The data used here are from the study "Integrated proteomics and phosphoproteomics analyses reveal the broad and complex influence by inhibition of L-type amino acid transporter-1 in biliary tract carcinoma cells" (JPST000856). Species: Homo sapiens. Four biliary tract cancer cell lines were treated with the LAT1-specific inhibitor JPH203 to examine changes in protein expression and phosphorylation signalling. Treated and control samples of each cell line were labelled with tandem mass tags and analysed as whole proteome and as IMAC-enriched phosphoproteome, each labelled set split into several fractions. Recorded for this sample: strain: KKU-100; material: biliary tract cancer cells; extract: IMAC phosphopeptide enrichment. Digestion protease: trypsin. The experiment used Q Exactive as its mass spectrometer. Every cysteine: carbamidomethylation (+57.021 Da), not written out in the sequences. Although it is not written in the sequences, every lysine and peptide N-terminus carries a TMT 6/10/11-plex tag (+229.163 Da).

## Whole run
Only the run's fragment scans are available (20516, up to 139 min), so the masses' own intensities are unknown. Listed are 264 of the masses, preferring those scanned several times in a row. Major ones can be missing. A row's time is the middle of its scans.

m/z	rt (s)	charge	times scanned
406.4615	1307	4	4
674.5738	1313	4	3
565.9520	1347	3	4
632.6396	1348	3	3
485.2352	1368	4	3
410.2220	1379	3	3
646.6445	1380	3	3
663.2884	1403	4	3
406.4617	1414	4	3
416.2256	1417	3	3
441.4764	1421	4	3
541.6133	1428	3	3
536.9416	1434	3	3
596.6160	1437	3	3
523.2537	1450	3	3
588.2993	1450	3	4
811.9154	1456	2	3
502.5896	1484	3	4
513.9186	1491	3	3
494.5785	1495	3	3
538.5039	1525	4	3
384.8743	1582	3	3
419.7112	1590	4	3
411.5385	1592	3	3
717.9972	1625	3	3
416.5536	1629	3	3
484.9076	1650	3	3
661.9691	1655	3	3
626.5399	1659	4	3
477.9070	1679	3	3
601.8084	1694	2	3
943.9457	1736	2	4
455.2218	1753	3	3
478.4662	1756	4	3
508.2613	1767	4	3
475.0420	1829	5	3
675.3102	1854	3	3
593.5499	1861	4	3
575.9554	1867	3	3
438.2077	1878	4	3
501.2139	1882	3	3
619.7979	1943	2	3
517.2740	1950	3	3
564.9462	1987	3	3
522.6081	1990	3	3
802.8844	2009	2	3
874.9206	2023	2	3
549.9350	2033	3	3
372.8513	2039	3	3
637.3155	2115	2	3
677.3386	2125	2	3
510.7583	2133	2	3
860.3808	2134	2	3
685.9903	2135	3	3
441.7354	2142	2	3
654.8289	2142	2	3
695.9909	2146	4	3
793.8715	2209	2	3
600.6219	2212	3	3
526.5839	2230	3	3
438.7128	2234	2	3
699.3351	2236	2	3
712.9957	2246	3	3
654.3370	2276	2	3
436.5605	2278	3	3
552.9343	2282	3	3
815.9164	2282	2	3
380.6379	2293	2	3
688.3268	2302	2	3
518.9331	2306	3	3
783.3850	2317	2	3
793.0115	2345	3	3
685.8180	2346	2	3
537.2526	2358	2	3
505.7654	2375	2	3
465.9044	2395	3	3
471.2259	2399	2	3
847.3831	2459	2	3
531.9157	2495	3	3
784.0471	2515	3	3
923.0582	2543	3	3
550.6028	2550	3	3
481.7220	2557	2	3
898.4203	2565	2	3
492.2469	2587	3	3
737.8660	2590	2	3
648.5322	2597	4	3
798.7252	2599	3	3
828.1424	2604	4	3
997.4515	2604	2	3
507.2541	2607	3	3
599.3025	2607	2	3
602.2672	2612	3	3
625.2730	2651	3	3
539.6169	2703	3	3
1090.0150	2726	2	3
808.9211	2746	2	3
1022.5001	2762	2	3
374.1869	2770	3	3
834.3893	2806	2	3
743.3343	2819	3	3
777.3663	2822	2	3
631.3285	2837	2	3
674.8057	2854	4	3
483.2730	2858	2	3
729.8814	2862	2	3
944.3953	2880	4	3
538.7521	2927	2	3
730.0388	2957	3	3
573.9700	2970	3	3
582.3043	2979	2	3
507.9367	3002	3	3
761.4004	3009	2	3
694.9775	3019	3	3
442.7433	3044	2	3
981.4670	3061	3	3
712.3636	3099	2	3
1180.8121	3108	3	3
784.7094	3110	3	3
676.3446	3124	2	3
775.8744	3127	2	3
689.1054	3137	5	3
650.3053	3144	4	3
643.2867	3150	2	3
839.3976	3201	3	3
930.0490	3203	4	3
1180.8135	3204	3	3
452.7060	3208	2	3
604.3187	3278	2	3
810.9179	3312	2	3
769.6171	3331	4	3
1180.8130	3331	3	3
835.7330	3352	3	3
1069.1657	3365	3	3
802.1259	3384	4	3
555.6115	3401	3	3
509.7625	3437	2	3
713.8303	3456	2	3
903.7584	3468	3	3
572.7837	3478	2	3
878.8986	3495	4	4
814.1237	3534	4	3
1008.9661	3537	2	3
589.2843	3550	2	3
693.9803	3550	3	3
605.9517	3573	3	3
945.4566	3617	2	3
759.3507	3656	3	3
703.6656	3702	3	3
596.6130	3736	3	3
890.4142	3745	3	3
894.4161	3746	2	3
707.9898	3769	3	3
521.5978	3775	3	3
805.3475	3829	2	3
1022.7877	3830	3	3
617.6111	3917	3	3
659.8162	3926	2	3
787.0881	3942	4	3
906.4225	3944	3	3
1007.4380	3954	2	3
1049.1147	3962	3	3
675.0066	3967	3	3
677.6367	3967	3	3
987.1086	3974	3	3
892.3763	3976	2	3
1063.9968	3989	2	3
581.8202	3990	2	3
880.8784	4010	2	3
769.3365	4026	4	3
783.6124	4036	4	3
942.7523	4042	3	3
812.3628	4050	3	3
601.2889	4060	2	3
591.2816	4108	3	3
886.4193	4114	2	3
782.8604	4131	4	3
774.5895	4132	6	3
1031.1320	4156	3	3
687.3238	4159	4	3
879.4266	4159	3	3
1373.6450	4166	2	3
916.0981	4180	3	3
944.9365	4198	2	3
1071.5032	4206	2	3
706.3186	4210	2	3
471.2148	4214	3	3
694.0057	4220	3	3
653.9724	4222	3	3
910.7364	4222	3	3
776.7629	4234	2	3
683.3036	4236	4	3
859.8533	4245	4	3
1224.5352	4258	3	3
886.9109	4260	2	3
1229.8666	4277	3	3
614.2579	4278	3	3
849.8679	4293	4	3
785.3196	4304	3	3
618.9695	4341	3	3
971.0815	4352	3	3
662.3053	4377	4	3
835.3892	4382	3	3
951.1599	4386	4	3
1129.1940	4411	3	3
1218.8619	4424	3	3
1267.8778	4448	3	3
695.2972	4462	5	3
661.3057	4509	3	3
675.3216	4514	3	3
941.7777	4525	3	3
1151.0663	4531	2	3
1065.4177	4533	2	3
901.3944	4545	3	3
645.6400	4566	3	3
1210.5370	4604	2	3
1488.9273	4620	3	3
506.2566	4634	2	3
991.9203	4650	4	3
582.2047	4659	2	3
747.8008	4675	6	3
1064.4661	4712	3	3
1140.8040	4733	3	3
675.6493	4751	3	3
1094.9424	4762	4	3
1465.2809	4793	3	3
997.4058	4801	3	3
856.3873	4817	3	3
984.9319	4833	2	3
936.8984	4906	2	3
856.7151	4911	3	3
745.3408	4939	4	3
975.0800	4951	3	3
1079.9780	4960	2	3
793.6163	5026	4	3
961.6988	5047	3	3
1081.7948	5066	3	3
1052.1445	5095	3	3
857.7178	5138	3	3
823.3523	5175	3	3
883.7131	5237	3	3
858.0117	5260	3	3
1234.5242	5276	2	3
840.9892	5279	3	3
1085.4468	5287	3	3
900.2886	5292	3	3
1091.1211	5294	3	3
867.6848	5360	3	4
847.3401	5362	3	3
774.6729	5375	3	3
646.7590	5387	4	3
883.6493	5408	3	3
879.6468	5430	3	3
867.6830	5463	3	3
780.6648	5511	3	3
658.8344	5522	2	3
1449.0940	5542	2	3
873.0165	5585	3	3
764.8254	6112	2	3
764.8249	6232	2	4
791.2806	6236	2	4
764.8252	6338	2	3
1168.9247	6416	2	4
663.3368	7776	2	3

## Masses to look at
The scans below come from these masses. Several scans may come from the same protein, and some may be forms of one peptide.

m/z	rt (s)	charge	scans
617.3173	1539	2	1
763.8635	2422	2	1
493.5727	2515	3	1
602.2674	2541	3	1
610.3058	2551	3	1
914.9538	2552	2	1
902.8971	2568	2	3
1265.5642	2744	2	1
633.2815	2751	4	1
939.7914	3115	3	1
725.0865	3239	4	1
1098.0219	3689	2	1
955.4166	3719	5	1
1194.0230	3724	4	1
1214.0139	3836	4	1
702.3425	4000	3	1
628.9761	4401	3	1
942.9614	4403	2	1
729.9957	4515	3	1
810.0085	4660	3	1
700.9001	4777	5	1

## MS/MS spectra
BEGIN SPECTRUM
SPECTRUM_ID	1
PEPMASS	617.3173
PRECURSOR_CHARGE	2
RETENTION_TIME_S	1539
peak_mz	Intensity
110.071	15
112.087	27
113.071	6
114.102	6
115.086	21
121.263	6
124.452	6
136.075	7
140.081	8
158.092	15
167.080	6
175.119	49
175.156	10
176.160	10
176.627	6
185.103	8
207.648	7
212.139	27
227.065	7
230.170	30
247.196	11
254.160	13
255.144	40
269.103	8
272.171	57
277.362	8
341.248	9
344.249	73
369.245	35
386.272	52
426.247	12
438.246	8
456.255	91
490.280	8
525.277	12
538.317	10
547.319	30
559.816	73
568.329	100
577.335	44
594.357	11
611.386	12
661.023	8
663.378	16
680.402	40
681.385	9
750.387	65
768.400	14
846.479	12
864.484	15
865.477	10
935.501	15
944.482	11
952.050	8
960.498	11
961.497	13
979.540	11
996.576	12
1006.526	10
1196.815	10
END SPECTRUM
Assignments: 175.119 (y1), 272.171 (y2), 456.255 (y4), 386.272 (b1), 611.386 (b3), 158.092 (y1-NH3), 254.160 (y2-H2O), 255.144 (y2-NH3), 438.246 (y4-H2O), 525.277 (y5-H3PO4), 750.387 (y7-H3PO4), 594.357 (b3-NH3), 680.402 (b4-H3PO4), 864.484 (b6-H3PO4), 568.329 (precursor-H3PO4++), 112.087 (imm R-NH3), 230.170 (tag ion)
Candidate: RPQS[+79.9663]PSPR
Conf.: 80%
Close rivals: RPQSPS[+79.9663]PR, probability 15%
Source protein: Protein SCAF11 (SCAF11, Q99590)

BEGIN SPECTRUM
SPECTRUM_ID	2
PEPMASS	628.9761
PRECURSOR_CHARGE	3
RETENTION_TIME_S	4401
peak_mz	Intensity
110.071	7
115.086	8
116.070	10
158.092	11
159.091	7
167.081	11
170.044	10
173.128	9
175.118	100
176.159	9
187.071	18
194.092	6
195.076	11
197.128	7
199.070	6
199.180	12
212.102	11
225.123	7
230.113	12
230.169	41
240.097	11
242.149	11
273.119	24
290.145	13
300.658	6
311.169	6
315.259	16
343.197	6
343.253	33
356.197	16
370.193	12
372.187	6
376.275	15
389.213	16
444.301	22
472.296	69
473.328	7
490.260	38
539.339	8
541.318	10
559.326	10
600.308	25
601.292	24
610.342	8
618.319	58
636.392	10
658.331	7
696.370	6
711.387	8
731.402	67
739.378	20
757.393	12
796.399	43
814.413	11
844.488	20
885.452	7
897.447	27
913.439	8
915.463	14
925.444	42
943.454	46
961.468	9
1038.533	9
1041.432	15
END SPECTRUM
Assignments: 175.118 (y1), 290.145 (y2), 389.213 (y3), 490.260 (y4), 618.319 (y5), 731.402 (y6), 844.488 (y7), 343.253 (b1), 472.296 (b2), 559.326 (b3), 1041.432 (b7), 158.092 (y1-NH3), 273.119 (y2-NH3), 372.187 (y3-NH3), 600.308 (y5-H2O), 601.292 (y5-NH3), 300.658 (y5-H2O++), 658.331 (y12-H3PO4++), 541.318 (b3-H2O), 757.393 (b5-H3PO4), 814.413 (b6-H3PO4), 943.454 (b7-H3PO4), 315.259 (a1), 444.301 (a2), 187.071 (int EG), 212.102 (int QT-H2O), 230.113 (int QT), 242.149 (int IQ), 343.197 (int IQT), 230.169 (tag ion)
Candidate: LESS[+79.9663]EGEIIQTVDR
Conf.: 95%
Close rivals: nothing close
Source protein: Protein SCAF11 (SCAF11, Q99590)

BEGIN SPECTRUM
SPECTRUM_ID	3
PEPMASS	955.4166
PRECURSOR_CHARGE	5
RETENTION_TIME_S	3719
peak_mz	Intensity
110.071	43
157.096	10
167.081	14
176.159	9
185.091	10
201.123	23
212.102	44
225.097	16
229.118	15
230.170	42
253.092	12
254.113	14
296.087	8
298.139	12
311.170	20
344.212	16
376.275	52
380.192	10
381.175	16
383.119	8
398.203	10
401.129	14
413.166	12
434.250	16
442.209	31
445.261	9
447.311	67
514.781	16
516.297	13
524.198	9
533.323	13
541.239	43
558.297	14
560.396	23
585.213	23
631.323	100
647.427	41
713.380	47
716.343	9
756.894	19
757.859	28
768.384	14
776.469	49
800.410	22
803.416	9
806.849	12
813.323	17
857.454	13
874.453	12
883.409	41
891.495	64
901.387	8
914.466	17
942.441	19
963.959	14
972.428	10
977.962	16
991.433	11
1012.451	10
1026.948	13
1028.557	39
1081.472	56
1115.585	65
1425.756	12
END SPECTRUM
Assignments: 376.275 (y1), 447.311 (y2), 560.396 (y3), 647.427 (y4), 776.469 (y5), 891.495 (y6), 1028.557 (y7), 514.781 (y7++), 1115.585 (y8), 558.297 (y8++), 1425.756 (y11), 713.380 (y11++), 756.894 (y12++), 800.410 (y13++), 914.466 (y15++), 344.212 (b1), 445.261 (b2), 516.297 (b3), 631.323 (b4), 768.384 (b5), 883.409 (b6), 442.209 (b6++), 1012.451 (b7), 1081.472 (b8-H3PO4), 541.239 (b8-H3PO4++), 716.343 (b11-H3PO4++), 806.849 (b12-H3PO4++), 991.433 (b16-H3PO4++), 1026.948 (b17-H3PO4++), 157.096 (int PS-CO), 167.081 (int PS-H2O), 185.091 (int PS), 201.123 (int IS), 212.102 (int PN), 225.097 (int SH), 229.118 (int DI), 253.092 (int DH), 311.170 (int PNV), 398.203 (int SPNV), 110.071 (imm H), 230.170 (tag ion)
Candidate: NTADHDES[+79.9663]PPRT[+79.9663]PTGNAPSSES[+79.9663]DIDISSPNVSHDESIAK
Conf.: 40%
Close rivals: NTADHDES[+79.9663]PPRT[+79.9663]PTGNAPSS[+79.9663]ESDIDISSPNVSHDESIAK, probability 30%; NTADHDES[+79.9663]PPRT[+79.9663]PTGNAPS[+79.9663]SESDIDISSPNVSHDESIAK, probability 25%
Source protein: Histone acetyltransferase KAT7 (KAT7, O95251)

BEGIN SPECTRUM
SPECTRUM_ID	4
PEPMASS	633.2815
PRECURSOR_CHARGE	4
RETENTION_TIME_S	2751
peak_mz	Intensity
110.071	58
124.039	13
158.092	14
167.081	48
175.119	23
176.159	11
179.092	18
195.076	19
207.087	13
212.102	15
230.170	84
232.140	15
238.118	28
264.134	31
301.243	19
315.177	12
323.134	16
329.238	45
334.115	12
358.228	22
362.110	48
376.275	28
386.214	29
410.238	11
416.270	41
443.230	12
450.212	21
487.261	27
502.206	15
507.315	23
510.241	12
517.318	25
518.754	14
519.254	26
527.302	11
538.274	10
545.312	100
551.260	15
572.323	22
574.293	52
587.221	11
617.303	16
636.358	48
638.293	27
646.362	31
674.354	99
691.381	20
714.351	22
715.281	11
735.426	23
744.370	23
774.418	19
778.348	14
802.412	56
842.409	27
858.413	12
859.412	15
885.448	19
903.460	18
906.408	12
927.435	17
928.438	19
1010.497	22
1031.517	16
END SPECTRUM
Assignments: 175.119 (y1), 232.140 (y2), 450.212 (y4), 551.260 (y5), 638.293 (y6), 329.238 (b1), 416.270 (b2), 545.312 (b3), 674.354 (b4), 802.412 (b5), 903.460 (b6), 1031.517 (b7), 158.092 (y1-NH3), 315.177 (y3-CH4SO), 386.214 (y4-CH4SO), 487.261 (y5-CH4SO), 574.293 (y6-CH4SO), 778.348 (y8-CH4SO), 906.408 (y10-CH4SO), 527.302 (b3-H2O), 885.448 (b6-H2O), 301.243 (a1), 517.318 (a3), 646.362 (a4), 774.418 (a5), 362.110 (int PPS[+79.9663]), 587.221 (int PPS[+79.9663]PAG), 230.170 (tag ion)
Candidate: VSEEQTQPPS[+79.9663]PAGAGM[+15.9949]STAM[+15.9949]GR
Conf.: 90%
Close rivals: VSEEQTQPPSPAGAGM[+15.9949]S[+79.9663]TAM[+15.9949]GR, probability 5%
Source protein: Gamma-interferon-inducible protein 16 (IFI16, Q16666)

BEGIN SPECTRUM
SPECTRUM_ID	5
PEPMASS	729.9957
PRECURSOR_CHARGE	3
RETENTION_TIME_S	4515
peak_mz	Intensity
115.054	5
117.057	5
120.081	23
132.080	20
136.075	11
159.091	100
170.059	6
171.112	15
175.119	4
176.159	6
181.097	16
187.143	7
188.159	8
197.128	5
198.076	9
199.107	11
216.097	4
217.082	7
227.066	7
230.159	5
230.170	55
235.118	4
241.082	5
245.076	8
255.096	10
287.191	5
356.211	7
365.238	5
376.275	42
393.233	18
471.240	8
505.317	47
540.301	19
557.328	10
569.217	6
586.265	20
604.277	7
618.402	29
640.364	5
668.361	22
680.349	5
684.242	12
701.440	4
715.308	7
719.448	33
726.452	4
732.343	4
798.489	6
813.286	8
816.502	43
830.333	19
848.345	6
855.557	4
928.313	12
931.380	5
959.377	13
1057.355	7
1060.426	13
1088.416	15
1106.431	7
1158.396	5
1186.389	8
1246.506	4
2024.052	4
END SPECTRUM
Assignments: 376.275 (y1), 505.317 (y2), 618.402 (y3), 719.448 (y4), 816.502 (y5), 287.191 (b1), 569.217 (b3), 684.242 (b4), 813.286 (b5), 928.313 (b6), 1057.355 (b7), 1186.389 (b8), 701.440 (y4-H2O), 798.489 (y5-H2O), 356.211 (b2-H3PO4), 471.240 (b3-H3PO4), 586.265 (b4-H3PO4), 715.308 (b5-H3PO4), 830.333 (b6-H3PO4), 959.377 (b7-H3PO4), 1088.416 (b8-H3PO4), 1158.396 (a8), 171.112 (int PT-CO), 181.097 (int PT-H2O), 199.107 (int PT), 217.082 (int DE-CO), 227.066 (int DE-H2O), 245.076 (int DE), 159.091 (imm W), 230.170 (tag ion)
Candidate: GS[+79.9663]DDEDEEWPTLEK
Conf.: 99%
Close rivals: nothing close
Source protein: Bystin (BYSL, Q13895)

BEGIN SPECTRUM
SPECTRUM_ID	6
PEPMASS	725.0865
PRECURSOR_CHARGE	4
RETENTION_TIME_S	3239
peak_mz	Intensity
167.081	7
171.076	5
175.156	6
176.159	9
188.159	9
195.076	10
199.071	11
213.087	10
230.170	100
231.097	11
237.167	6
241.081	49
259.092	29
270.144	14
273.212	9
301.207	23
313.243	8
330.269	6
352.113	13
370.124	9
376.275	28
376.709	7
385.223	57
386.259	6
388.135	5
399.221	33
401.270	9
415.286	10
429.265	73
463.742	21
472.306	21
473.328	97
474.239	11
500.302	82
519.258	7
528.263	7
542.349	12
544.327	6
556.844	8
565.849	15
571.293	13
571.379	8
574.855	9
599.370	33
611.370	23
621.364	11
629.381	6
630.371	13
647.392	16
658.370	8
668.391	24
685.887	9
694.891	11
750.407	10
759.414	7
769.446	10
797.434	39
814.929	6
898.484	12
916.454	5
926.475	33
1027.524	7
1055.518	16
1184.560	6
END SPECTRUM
Assignments: 376.275 (y1), 473.328 (y2), 237.167 (y2++), 301.207 (b1), 429.265 (b2), 500.302 (b3), 599.370 (b4), 542.349 (y3-H3PO4), 629.381 (y4-H3PO4), 565.849 (y7-H3PO4++), 630.371 (y8-H3PO4++), 694.891 (y9-H3PO4++), 759.414 (y10-H3PO4++), 668.391 (b5-H3PO4), 797.434 (b6-H3PO4), 926.475 (b7-H3PO4), 1055.518 (b8-H3PO4), 1184.560 (b9-H3PO4), 273.212 (a1), 401.270 (a2), 472.306 (a3), 571.379 (a4), 231.097 (int EE-CO), 241.081 (int EE-H2O), 259.092 (int EE), 370.124 (int EEE-H2O), 388.135 (int EEE), 415.286 (int GK), 544.327 (int EGK), 230.170 (tag ion)
Candidate: AQAVS[+79.9663]EEEEEEEGKSSS[+79.9663]PK
Conf.: 75%
Close rivals: AQAVS[+79.9663]EEEEEEEGKS[+79.9663]SSPK, probability 25%
Source protein: ATP-dependent RNA helicase DDX24 (DDX24, Q9GZR7)

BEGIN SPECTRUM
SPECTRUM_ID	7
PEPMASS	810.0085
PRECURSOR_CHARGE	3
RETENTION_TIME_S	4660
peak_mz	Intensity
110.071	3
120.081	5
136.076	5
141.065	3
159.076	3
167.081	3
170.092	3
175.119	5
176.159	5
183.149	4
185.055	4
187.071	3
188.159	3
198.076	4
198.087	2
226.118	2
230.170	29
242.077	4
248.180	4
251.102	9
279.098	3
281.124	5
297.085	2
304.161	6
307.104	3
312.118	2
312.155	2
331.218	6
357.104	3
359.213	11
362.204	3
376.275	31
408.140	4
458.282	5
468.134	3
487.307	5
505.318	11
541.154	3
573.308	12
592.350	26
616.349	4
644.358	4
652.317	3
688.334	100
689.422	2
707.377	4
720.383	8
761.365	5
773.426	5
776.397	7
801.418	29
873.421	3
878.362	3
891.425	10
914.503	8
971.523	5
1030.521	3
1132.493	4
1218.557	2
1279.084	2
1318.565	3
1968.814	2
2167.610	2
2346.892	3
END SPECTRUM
Assignments: 376.275 (y1), 505.318 (y2), 592.350 (y3), 707.377 (y4), 359.213 (b1), 458.282 (b2), 573.308 (b3), 688.334 (b4), 801.418 (b5), 914.503 (b6), 971.523 (b7), 487.307 (y2-H2O), 776.397 (y5-H3PO4), 891.425 (y6-H3PO4), 331.218 (a1), 773.426 (a5), 159.076 (int GE-CO), 187.071 (int GE), 230.170 (tag ion)
Candidate: EVDDILGEGS[+79.9663]DDS[+79.9663]DSEK
Conf.: 99%
Close rivals: nothing close
Source protein: RNA polymerase II subunit A C-terminal domain phosphatase (CTDP1, Q9Y5B0)

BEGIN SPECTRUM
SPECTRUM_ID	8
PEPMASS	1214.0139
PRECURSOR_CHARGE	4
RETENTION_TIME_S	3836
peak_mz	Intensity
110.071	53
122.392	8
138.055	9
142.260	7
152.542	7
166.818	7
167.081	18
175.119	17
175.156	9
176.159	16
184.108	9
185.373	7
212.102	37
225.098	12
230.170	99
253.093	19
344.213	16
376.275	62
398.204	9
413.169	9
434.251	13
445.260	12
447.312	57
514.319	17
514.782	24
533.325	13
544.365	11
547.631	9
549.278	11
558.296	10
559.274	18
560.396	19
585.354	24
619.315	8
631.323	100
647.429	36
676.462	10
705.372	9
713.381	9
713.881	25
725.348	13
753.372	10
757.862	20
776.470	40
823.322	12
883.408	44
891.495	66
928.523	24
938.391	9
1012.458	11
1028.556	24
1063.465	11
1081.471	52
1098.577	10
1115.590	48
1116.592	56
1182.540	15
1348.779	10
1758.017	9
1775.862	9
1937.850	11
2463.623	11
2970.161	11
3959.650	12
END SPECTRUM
Assignments: 376.275 (y1), 447.312 (y2), 560.396 (y3), 647.429 (y4), 776.470 (y5), 891.495 (y6), 1028.556 (y7), 514.782 (y7++), 1115.590 (y8), 558.296 (y8++), 713.381 (y11++), 344.213 (b1), 445.260 (b2), 631.323 (b4), 883.408 (b6), 1012.458 (b7), 725.348 (b11++), 1081.471 (b8-H2O), 184.108 (int PN-CO), 212.102 (int PN), 225.098 (int SH), 253.093 (int DH), 398.204 (int PNVS), 110.071 (imm H), 230.170 (tag ion), 1116.592 (y8 iso1)
Candidate: NTADHDESPPRT[+79.9663]PTGNAPS[+79.9663]S[+79.9663]ESDIDISS[+79.9663]PNVSHDESIAK
Conf.: 15%
Close rivals: NTADHDESPPRT[+79.9663]PT[+79.9663]GNAPS[+79.9663]SESDIDISS[+79.9663]PNVSHDESIAK, probability 10%; NTADHDESPPRT[+79.9663]PT[+79.9663]GNAPSS[+79.9663]ESDIDISS[+79.9663]PNVSHDESIAK, probability 10%; NTADHDESPPRT[+79.9663]PTGNAPS[+79.9663]S[+79.9663]ES[+79.9663]DIDISSPNVSHDESIAK, probability 5%
Source protein: Histone acetyltransferase KAT7 (KAT7, O95251), if the peptide is right

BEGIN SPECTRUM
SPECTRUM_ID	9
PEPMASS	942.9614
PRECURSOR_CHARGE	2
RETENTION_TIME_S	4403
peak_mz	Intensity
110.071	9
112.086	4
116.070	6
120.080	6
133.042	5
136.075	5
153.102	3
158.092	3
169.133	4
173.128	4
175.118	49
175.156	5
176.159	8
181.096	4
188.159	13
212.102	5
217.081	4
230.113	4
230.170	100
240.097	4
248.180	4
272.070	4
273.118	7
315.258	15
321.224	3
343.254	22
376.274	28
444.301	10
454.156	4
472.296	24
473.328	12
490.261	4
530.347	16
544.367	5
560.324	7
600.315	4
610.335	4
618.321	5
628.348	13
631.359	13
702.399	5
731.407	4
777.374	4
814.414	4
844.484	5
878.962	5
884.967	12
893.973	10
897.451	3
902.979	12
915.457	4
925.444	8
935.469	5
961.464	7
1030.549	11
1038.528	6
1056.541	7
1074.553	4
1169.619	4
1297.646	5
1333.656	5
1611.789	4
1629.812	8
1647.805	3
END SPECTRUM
The same neutral mass as scan 2, in a different charge state and at about the same time. Shared peaks include scan 2's b1, b2, y1, y4, y5, y6 and y7.
Assignments: 175.118 (y1), 490.261 (y4), 618.321 (y5), 731.407 (y6), 844.484 (y7), 1030.549 (y9), 343.254 (b1), 472.296 (b2), 158.092 (y1-NH3), 273.118 (y2-NH3), 600.315 (y5-H2O), 628.348 (b4-H3PO4), 814.414 (b6-H3PO4), 1056.541 (b8-H3PO4), 1169.619 (b9-H3PO4), 315.258 (a1), 444.301 (a2), 893.973 (precursor-H3PO4++), 112.086 (imm R-NH3), 230.170 (tag ion)
Candidate: LESS[+79.9663]EGEIIQTVDR
Conf.: 65%
Close rivals: LES[+79.9663]SEGEIIQTVDR, probability 30%
Source protein: Protein SCAF11 (SCAF11, Q99590)

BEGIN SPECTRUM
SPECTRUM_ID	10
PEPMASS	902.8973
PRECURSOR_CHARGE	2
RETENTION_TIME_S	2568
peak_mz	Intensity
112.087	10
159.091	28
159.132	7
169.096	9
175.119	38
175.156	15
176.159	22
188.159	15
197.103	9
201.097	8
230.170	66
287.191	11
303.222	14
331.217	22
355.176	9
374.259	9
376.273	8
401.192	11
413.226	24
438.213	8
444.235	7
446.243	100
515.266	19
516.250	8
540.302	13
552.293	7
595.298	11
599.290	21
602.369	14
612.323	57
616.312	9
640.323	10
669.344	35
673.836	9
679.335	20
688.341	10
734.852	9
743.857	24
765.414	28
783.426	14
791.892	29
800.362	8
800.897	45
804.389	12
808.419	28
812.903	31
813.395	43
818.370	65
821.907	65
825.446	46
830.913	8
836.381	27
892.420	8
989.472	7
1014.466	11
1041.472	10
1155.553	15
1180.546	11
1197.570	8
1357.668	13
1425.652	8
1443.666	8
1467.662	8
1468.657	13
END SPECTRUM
Assignments: 175.119 (y1), 331.217 (b1), 446.243 (b2), 444.235 (y3-CH4SO), 612.323 (y5-CH4SO), 825.446 (y7-CH4SO), 515.266 (b3-H3PO4), 616.312 (b4-H3PO4), 818.370 (b6-H3PO4), 516.250 (b8-H3PO4++), 303.222 (a1), 355.176 (int PAW), 112.087 (imm R-NH3), 159.091 (imm W), 230.170 (tag ion)
Candidate: TDS[+79.9663]TSDGRPAWM[+15.9949]R
Conf.: 55%
Close rivals: TDSTS[+79.9663]DGRPAWM[+15.9949]R, probability 35%; TDST[+79.9663]SDGRPAWM[+15.9949]R, probability 10%
Source protein: Cytoplasmic dynein 1 heavy chain 1 (DYNC1H1, Q14204)

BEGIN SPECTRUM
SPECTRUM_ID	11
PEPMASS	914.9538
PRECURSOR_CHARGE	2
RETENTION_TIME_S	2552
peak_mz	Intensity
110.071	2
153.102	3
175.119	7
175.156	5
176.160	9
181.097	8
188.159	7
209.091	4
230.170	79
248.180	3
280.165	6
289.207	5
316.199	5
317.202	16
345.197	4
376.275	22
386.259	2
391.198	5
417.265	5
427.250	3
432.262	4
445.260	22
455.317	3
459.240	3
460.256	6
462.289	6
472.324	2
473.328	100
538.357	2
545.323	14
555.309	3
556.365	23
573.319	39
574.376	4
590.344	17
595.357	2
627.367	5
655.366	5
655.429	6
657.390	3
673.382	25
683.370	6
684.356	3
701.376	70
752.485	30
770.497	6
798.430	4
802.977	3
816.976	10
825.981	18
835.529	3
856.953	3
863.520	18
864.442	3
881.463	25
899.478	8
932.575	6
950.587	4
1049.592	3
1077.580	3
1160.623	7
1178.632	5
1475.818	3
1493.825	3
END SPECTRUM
Assignments: 376.275 (y1), 473.328 (y2), 317.202 (b1), 445.260 (b2), 573.319 (b3), 701.376 (b4), 798.430 (b5), 455.317 (y2-H2O), 556.365 (y3-H3PO4), 655.429 (y4-H3PO4), 752.485 (y5-H3PO4), 427.250 (b2-H2O), 555.309 (b3-H2O), 683.370 (b4-H2O), 684.356 (b4-NH3), 881.463 (b6-H3PO4), 1077.580 (b8-H3PO4), 289.207 (a1), 417.265 (a2), 545.323 (a3), 673.382 (a4), 230.170 (tag ion)
Candidate: SQQQPT[+79.9663]PVT[+79.9663]PK
Conf.: 99%
Close rivals: nothing close
Source protein: Histone acetyltransferase KAT7 (KAT7, O95251)

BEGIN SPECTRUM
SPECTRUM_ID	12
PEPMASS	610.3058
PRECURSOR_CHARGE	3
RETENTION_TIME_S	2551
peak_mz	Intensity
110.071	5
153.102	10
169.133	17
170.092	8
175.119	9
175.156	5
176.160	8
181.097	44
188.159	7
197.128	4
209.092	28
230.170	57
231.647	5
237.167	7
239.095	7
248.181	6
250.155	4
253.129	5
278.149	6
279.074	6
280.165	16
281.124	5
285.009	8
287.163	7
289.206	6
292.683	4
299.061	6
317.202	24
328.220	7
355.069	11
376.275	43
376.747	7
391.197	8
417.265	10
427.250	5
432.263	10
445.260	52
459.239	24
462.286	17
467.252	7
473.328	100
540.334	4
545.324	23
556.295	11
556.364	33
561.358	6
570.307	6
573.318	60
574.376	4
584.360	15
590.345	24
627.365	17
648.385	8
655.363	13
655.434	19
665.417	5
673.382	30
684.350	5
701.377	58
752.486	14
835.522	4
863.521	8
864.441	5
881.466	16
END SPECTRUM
The same neutral mass as scan 11, in a different charge state and at about the same time. Recurring here: scan 11's b1, b2, b3, b4, y1 and y2.
Assignments: 376.275 (y1), 473.328 (y2), 237.167 (y2++), 317.202 (b1), 445.260 (b2), 573.318 (b3), 701.377 (b4), 556.364 (y3-H3PO4), 655.434 (y4-H3PO4), 328.220 (y4-H3PO4++), 752.486 (y5-H3PO4), 376.747 (y5-H3PO4++), 467.252 (y6-H3PO4++), 427.250 (b2-H2O), 556.295 (b3-NH3), 684.350 (b4-NH3), 881.466 (b6-H3PO4), 289.206 (a1), 417.265 (a2), 545.324 (a3), 673.382 (a4), 169.133 (int PV-CO), 197.128 (int PV), 279.074 (int PT[+79.9663]), 230.170 (tag ion)
Candidate: SQQQPT[+79.9663]PVT[+79.9663]PK
Conf.: 99%
Close rivals: nothing close
Source protein: Histone acetyltransferase KAT7 (KAT7, O95251)

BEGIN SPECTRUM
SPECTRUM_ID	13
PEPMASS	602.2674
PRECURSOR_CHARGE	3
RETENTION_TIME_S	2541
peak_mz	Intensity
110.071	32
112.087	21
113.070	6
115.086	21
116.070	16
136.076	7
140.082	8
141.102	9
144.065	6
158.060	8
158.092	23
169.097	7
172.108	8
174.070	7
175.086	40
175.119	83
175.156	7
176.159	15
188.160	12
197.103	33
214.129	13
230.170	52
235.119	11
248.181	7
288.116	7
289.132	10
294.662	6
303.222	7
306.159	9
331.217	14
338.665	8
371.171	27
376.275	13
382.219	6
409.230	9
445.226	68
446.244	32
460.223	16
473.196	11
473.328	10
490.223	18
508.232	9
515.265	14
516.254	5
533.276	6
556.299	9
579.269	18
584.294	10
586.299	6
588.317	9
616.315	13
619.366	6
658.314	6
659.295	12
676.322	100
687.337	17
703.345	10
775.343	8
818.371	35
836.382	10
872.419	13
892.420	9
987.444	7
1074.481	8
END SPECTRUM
Assignments: 175.119 (y1), 306.159 (y2), 508.232 (y3), 579.269 (y4), 676.322 (y5), 338.665 (y5++), 445.226 (y7++), 331.217 (b1), 446.244 (b2), 533.276 (b3), 158.092 (y1-NH3), 289.132 (y2-NH3), 490.223 (y3-H2O), 659.295 (y5-NH3), 872.419 (y7-NH3), 987.444 (y8-NH3), 1074.481 (y9-NH3), 515.265 (b3-H2O), 616.315 (b4-H3PO4), 703.345 (b5-H3PO4), 818.371 (b6-H3PO4), 516.254 (b8-H3PO4++), 303.222 (a1), 141.102 (int PA-CO), 169.097 (int PA), 214.129 (int GR), 371.171 (int PAW[+15.9949]), 382.219 (int GRPA), 112.087 (imm R-NH3), 230.170 (tag ion)
Candidate: TDST[+79.9663]SDGRPAW[+15.9949]MR
Conf.: 45%
Close rivals: TDST[+79.9663]SDGRPAWM[+15.9949]R, probability 30%; TDSTS[+79.9663]DGRPAWM[+15.9949]R, probability 15%; TDS[+79.9663]TSDGRPAWM[+15.9949]R, probability 10%
Source protein: Cytoplasmic dynein 1 heavy chain 1 (DYNC1H1, Q14204)

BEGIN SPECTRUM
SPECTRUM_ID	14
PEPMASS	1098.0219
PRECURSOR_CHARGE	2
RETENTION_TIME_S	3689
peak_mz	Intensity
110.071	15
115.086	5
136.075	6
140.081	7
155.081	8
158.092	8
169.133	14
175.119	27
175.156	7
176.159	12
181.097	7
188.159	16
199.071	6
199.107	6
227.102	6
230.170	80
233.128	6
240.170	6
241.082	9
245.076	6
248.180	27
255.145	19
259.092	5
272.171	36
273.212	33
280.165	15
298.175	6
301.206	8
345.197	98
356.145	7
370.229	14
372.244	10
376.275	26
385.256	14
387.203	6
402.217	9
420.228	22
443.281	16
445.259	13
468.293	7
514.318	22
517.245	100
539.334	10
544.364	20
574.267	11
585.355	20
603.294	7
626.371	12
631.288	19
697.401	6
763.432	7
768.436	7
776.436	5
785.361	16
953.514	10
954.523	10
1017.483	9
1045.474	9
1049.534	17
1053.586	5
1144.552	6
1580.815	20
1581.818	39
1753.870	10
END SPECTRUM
Assignments: no assignments
Candidate: no peptide assigned

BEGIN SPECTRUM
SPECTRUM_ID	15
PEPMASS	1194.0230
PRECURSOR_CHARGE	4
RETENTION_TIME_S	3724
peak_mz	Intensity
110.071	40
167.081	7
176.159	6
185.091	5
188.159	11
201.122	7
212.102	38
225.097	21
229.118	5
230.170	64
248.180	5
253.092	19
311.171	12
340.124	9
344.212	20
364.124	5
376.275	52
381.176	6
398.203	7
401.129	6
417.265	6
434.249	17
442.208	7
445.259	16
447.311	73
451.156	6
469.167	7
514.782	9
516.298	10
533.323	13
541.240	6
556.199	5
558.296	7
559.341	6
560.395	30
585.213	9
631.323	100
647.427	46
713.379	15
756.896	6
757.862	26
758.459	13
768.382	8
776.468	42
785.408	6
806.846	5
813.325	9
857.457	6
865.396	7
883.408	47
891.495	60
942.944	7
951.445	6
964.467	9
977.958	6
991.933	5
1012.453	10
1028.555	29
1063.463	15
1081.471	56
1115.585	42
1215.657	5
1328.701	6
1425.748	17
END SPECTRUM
Assignments: 376.275 (y1), 447.311 (y2), 560.395 (y3), 647.427 (y4), 776.468 (y5), 891.495 (y6), 1028.555 (y7), 514.782 (y7++), 1115.585 (y8), 558.296 (y8++), 1328.701 (y10), 1425.748 (y11), 713.379 (y11++), 344.212 (b1), 445.259 (b2), 516.298 (b3), 631.323 (b4), 768.382 (b5), 883.408 (b6), 442.208 (b6++), 1012.453 (b7), 758.459 (y5-H2O), 865.396 (b6-H2O), 1081.471 (b8-H3PO4), 541.240 (b8-H3PO4++), 806.846 (b12-H3PO4++), 417.265 (a2), 167.081 (int PS-H2O), 185.091 (int PS), 201.122 (int IS), 212.102 (int PN), 225.097 (int SH), 229.118 (int DI), 253.092 (int DH), 311.171 (int PNV), 340.124 (int SHD), 398.203 (int PNVS), 469.167 (int SHDE), 110.071 (imm H), 230.170 (tag ion)
Candidate: NTADHDES[+79.9663]PPRT[+79.9663]PTGNAPSSESDIDISS[+79.9663]PNVSHDESIAK
Conf.: 30%
Close rivals: NTADHDES[+79.9663]PPRT[+79.9663]PTGNAPSSES[+79.9663]DIDISSPNVSHDESIAK, probability 15%; NTADHDES[+79.9663]PPRT[+79.9663]PTGNAPS[+79.9663]SESDIDISSPNVSHDESIAK, probability 10%; NTADHDES[+79.9663]PPRT[+79.9663]PTGNAPSS[+79.9663]ESDIDISSPNVSHDESIAK, probability 10%
Source protein: Histone acetyltransferase KAT7 (KAT7, O95251), if the peptide is right

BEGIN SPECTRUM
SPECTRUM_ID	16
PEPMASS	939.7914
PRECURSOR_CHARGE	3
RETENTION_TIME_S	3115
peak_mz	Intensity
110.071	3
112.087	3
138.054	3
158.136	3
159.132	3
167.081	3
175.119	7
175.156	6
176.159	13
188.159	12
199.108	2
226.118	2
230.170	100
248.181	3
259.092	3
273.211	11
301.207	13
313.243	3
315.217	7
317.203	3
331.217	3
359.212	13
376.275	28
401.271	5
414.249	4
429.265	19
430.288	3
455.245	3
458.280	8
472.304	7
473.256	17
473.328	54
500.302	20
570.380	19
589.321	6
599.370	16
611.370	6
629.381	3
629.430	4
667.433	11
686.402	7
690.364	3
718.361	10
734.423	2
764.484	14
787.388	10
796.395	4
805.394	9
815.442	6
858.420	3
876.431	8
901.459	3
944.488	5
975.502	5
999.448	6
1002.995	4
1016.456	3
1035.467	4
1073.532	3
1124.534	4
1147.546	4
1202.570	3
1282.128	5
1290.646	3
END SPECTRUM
Assignments: 376.275 (y1), 473.328 (y2), 301.207 (b1), 429.265 (b2), 500.302 (b3), 599.370 (b4), 686.402 (b5), 815.442 (b6), 944.488 (b7), 1073.532 (b8), 1202.570 (b9), 629.381 (y4-H3PO4), 273.211 (a1), 401.271 (a2), 472.304 (a3), 230.170 (tag ion)
Candidate: AQAVSEEEEEEEGKSSS[+79.9663]PK
Conf.: 75%
Close rivals: AQAVSEEEEEEEGKSS[+79.9663]SPK, probability 15%; AQAVSEEEEEEEGKS[+79.9663]SSPK, probability 10%
Source protein: ATP-dependent RNA helicase DDX24 (DDX24, Q9GZR7)

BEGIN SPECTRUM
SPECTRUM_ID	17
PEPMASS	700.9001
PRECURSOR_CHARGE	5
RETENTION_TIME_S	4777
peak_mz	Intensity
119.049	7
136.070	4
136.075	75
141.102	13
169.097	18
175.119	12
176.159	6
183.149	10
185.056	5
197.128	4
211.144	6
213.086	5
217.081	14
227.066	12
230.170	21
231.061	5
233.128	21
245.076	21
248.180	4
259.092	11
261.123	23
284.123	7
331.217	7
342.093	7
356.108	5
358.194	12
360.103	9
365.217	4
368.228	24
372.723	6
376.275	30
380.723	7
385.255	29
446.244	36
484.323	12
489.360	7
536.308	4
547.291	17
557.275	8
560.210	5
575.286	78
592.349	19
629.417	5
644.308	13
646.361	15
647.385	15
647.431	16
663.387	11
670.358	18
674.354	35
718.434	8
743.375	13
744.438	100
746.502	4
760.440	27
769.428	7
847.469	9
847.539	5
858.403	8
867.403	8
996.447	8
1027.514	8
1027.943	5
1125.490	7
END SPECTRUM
Assignments: 175.119 (y1), 385.255 (y3), 484.323 (y4), 647.385 (y5), 744.438 (y6), 372.723 (y6++), 331.217 (b1), 446.244 (b2), 575.286 (b3), 674.354 (b4), 368.228 (y3-NH3), 557.275 (b3-H2O), 547.291 (a3), 646.361 (a4), 141.102 (int PA-CO), 169.097 (int PA), 183.149 (int PL-CO), 197.128 (int VP), 211.144 (int PL), 217.081 (int SE), 227.066 (int DE-H2O), 231.061 (int DD), 233.128 (int PY-CO), 245.076 (int DE), 261.123 (int PY), 342.093 (int DED-H2O), 360.103 (int DED), 136.075 (imm Y), 230.170 (tag ion)
Candidate: TDEVPAGGS[+79.9663]RSEAEDEDDEDY[+79.9663]VPYVPLR as its M+1 isotope
Conf.: 35%
Close rivals: TDEVPAGGS[+79.9663]RS[+79.9663]EAEDEDDEDYVPYVPLR as its M+1 isotope, probability 30%; TDEVPAGGSRS[+79.9663]EAEDEDDEDY[+79.9663]VPYVPLR as its M+1 isotope, probability 25%
Source protein: Probable ATP-dependent RNA helicase DDX41 (DDX41, Q9UJV9)

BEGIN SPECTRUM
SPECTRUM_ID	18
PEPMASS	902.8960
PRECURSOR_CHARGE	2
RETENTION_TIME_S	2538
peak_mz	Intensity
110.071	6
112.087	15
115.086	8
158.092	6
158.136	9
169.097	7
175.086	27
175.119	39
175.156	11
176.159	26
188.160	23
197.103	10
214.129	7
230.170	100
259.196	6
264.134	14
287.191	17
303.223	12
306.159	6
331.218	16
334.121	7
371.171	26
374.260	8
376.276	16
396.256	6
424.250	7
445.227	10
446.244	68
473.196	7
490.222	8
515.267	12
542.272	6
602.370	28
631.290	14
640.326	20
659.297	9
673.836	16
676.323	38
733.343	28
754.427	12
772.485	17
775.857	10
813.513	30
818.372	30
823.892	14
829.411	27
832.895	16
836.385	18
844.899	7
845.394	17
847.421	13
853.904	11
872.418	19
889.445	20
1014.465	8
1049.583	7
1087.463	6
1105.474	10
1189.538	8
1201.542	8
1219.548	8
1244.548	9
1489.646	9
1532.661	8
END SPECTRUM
Assignments: 175.119 (y1), 676.323 (y5), 889.445 (y7), 445.227 (y7++), 331.218 (b1), 446.244 (b2), 158.092 (y1-NH3), 490.222 (y3-H2O), 659.297 (y5-NH3), 872.418 (y7-NH3), 631.290 (y11-H3PO4++), 515.267 (b3-H3PO4), 818.372 (b6-H3PO4), 303.223 (a1), 853.904 (precursor-H3PO4++), 112.087 (imm R-NH3), 230.170 (tag ion)
Candidate: TDS[+79.9663]TSDGRPAWM[+15.9949]R
Conf.: 70%
Close rivals: TDST[+79.9663]SDGRPAWM[+15.9949]R, probability 15%; TDSTS[+79.9663]DGRPAWM[+15.9949]R, probability 15%
Source protein: Cytoplasmic dynein 1 heavy chain 1 (DYNC1H1, Q14204)

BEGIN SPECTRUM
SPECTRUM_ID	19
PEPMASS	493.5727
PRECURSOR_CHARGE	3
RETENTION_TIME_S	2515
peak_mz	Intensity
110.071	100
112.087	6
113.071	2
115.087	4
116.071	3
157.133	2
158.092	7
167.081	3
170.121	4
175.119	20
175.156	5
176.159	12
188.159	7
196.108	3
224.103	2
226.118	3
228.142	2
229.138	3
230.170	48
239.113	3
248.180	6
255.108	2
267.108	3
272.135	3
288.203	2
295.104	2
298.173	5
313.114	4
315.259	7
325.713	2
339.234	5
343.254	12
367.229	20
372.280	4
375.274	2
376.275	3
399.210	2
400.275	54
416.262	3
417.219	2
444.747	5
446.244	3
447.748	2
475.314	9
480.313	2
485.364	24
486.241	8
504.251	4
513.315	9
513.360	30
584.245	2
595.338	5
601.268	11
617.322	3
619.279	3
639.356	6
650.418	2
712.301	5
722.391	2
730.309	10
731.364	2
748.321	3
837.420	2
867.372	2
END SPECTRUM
Assignments: 175.119 (y1), 288.203 (y2), 416.262 (y3), 513.315 (y4), 367.229 (b1), 480.313 (b2), 595.338 (b3), 298.173 (b3++), 158.092 (y1-NH3), 639.356 (y6-H3PO4), 339.234 (a1), 110.071 (imm H), 112.087 (imm R-NH3), 230.170 (tag ion)
Candidate: HLDM[+15.9949]GS[+79.9663]PQLR
Conf.: 95%
Close rivals: nothing close
Source protein: Centrosomal protein of 68 kDa (CEP68, Q76N32)

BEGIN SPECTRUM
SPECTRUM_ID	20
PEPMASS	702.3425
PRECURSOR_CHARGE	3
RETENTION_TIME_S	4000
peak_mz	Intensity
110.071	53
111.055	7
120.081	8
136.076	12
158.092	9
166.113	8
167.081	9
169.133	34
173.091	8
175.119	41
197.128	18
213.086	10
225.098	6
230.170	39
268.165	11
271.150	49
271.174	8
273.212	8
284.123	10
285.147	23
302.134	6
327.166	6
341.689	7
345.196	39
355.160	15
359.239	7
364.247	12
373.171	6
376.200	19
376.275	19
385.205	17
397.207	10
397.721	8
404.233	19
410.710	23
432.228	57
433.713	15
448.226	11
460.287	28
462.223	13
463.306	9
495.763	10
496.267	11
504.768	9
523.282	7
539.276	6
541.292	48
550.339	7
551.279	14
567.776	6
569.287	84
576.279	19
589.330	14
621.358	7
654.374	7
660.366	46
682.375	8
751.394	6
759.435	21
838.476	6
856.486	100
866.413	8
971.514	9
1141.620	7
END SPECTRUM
Assignments: 175.119 (y1), 359.239 (y3), 460.287 (y4), 589.330 (y5), 660.366 (y6), 759.435 (y7), 856.486 (y8), 971.514 (y9), 1141.620 (y11), 345.196 (b1), 432.228 (b2), 569.287 (b3), 285.147 (b3++), 682.375 (b4), 341.689 (b4++), 158.092 (y1-NH3), 271.174 (y2-NH3), 838.476 (y8-H2O), 551.279 (b3-H2O), 751.394 (b5-H3PO4), 376.200 (b5-H3PO4++), 866.413 (b6-H3PO4), 433.713 (b6-H3PO4++), 462.223 (b7-H3PO4++), 576.279 (b9-H3PO4++), 404.233 (a2), 541.292 (a3), 654.374 (a4), 169.133 (int PV-CO), 173.091 (int TA), 197.128 (int PV), 213.086 (int DP), 225.098 (int SH), 268.165 (int PVA), 284.123 (int AET-H2O), 302.134 (int AET), 373.171 (int AETA), 397.207 (int PVAE), 110.071 (imm H), 230.170 (tag ion)
Candidate: DSHLS[+79.9663]N[+0.9840]GLDPVAETAIR
Conf.: 90%
Close rivals: nothing close
Source protein: Phospholipid transfer protein C2CD2L (C2CD2L, O14523)

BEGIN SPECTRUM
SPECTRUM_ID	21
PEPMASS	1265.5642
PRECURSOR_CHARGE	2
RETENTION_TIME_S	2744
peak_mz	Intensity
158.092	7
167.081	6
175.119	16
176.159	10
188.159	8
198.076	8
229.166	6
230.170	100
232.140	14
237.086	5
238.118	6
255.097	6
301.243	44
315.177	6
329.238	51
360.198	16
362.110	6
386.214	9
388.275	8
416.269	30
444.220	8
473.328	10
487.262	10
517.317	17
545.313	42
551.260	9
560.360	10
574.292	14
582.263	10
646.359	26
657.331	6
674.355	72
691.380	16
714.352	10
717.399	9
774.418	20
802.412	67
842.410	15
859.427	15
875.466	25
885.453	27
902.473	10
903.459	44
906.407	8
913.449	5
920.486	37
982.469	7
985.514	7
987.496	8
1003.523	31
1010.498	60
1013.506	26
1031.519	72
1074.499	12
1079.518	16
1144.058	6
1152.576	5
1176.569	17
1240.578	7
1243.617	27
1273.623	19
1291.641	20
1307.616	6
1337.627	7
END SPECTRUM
Same neutral mass as scan 4, at another charge and at about the same time. The peaks in common include that scan's b3, b4, b5, b6, b7, y1, y2 and y5.
Assignments: 175.119 (y1), 232.140 (y2), 551.260 (y5), 329.238 (b1), 416.269 (b2), 545.313 (b3), 674.355 (b4), 802.412 (b5), 903.459 (b6), 1031.519 (b7), 158.092 (y1-NH3), 315.177 (y3-CH4SO), 386.214 (y4-CH4SO), 487.262 (y5-CH4SO), 574.292 (y6-CH4SO), 906.407 (y10-CH4SO), 1074.499 (y12-CH4SO), 885.453 (b6-H2O), 1013.506 (b7-H2O), 301.243 (a1), 388.275 (a2), 517.317 (a3), 646.359 (a4), 774.418 (a5), 875.466 (a6), 1003.523 (a7), 362.110 (int PPS[+79.9663]), 230.170 (tag ion)
Candidate: VSEEQTQPPS[+79.9663]PAGAGM[+15.9949]STAM[+15.9949]GR
Conf.: 65%
Close rivals: VSEEQTQPPSPAGAGM[+15.9949]S[+79.9663]TAM[+15.9949]GR, probability 20%
Source protein: Gamma-interferon-inducible protein 16 (IFI16, Q16666)

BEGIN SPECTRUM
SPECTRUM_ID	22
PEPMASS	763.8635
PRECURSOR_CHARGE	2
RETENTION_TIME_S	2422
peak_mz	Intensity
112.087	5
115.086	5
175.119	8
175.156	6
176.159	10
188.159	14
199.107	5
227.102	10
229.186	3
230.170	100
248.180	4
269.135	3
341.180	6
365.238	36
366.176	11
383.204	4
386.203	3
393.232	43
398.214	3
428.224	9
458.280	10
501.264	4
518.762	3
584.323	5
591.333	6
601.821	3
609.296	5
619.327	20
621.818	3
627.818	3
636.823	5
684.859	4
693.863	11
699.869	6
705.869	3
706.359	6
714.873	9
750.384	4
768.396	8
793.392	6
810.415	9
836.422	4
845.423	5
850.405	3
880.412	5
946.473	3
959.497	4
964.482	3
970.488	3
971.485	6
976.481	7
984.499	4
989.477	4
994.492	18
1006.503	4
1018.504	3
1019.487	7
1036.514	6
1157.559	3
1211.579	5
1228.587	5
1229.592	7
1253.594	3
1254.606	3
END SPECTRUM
Assignments: 175.119 (y1), 393.232 (b1), 619.327 (b3), 845.423 (b5), 501.264 (b6++), 428.224 (y4-H3PO4), 584.323 (y5-H3PO4), 810.415 (y7-H3PO4), 1036.514 (y9-H3PO4), 518.762 (y9-H3PO4++), 984.499 (b6-NH3), 627.818 (b9-H3PO4++), 365.238 (a1), 591.333 (a3), 714.873 (precursor-H3PO4++), 383.204 (int PER), 609.296 (int PEPER), 112.087 (imm R-NH3), 230.170 (tag ion)
Candidate: YPEPERPSS[+79.9663]R
Conf.: 60%
Close rivals: YPEPERPS[+79.9663]SR, probability 40%
Source protein: Protein transport protein Sec16A (SEC16A, O15027)

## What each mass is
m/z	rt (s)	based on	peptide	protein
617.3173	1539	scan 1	RPQS[+79.9663]PSPR (site uncertain)	SCAF11
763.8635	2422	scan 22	YPEPERPSS[+79.9663]R (site uncertain)	SEC16A
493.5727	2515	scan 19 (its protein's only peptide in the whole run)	HLDM[+15.9949]GS[+79.9663]PQLR	CEP68 (rests on one peptide)
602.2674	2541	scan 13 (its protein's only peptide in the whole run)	TDST[+79.9663]SDGRPAW[+15.9949]MR (site uncertain)	DYNC1H1 (rests on one peptide)
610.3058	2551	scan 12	SQQQPT[+79.9663]PVT[+79.9663]PK	KAT7
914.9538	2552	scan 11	SQQQPT[+79.9663]PVT[+79.9663]PK	KAT7
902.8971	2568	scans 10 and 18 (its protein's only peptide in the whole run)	TDS[+79.9663]TSDGRPAWM[+15.9949]R (site uncertain)	DYNC1H1 (rests on one peptide)
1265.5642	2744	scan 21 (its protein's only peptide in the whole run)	VSEEQTQPPS[+79.9663]PAGAGM[+15.9949]STAM[+15.9949]GR (site uncertain)	IFI16 (rests on one peptide)
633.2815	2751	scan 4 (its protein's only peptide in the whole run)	VSEEQTQPPS[+79.9663]PAGAGM[+15.9949]STAM[+15.9949]GR (site uncertain)	IFI16 (rests on one peptide)
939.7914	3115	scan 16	AQAVSEEEEEEEGKSSS[+79.9663]PK (site uncertain)	DDX24
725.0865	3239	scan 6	AQAVS[+79.9663]EEEEEEEGKSSS[+79.9663]PK (site uncertain)	DDX24
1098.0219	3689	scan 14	no label	-
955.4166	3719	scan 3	NTADHDES[+79.9663]PPRT[+79.9663]PTGNAPSSES[+79.9663]DIDISSPNVSHDESIAK (site uncertain)	KAT7
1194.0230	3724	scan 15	NTADHDES[+79.9663]PPRT[+79.9663]PTGNAPSSESDIDISS[+79.9663]PNVSHDESIAK (only a guess)	KAT7, if the peptide is right
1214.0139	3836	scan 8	NTADHDESPPRT[+79.9663]PTGNAPS[+79.9663]S[+79.9663]ESDIDISS[+79.9663]PNVSHDESIAK (only a guess)	KAT7, if the peptide is right
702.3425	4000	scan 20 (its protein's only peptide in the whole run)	DSHLS[+79.9663]N[+0.9840]GLDPVAETAIR	C2CD2L (rests on one peptide)
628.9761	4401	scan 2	LESS[+79.9663]EGEIIQTVDR	SCAF11
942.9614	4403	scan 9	LESS[+79.9663]EGEIIQTVDR (site uncertain)	SCAF11
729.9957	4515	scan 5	GS[+79.9663]DDEDEEWPTLEK	BYSL
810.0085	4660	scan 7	EVDDILGEGS[+79.9663]DDS[+79.9663]DSEK	CTDP1
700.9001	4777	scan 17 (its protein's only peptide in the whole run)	TDEVPAGGS[+79.9663]RSEAEDEDDEDY[+79.9663]VPYVPLR as its M+1 isotope (site uncertain)	DDX41 (rests on one peptide)

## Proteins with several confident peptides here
- Scans 1, 2 and 9: 2 peptides of Protein SCAF11 (SCAF11, Q99590). These scans cover residues 611-624 and 813-820 of its 1463 residues.
- Scans 3, 11 and 12: 2 peptides of Histone acetyltransferase KAT7 (KAT7, O95251). These scans cover residues 80-90 and 117-155 of its 611 residues. Scans 8 and 15 may belong here too.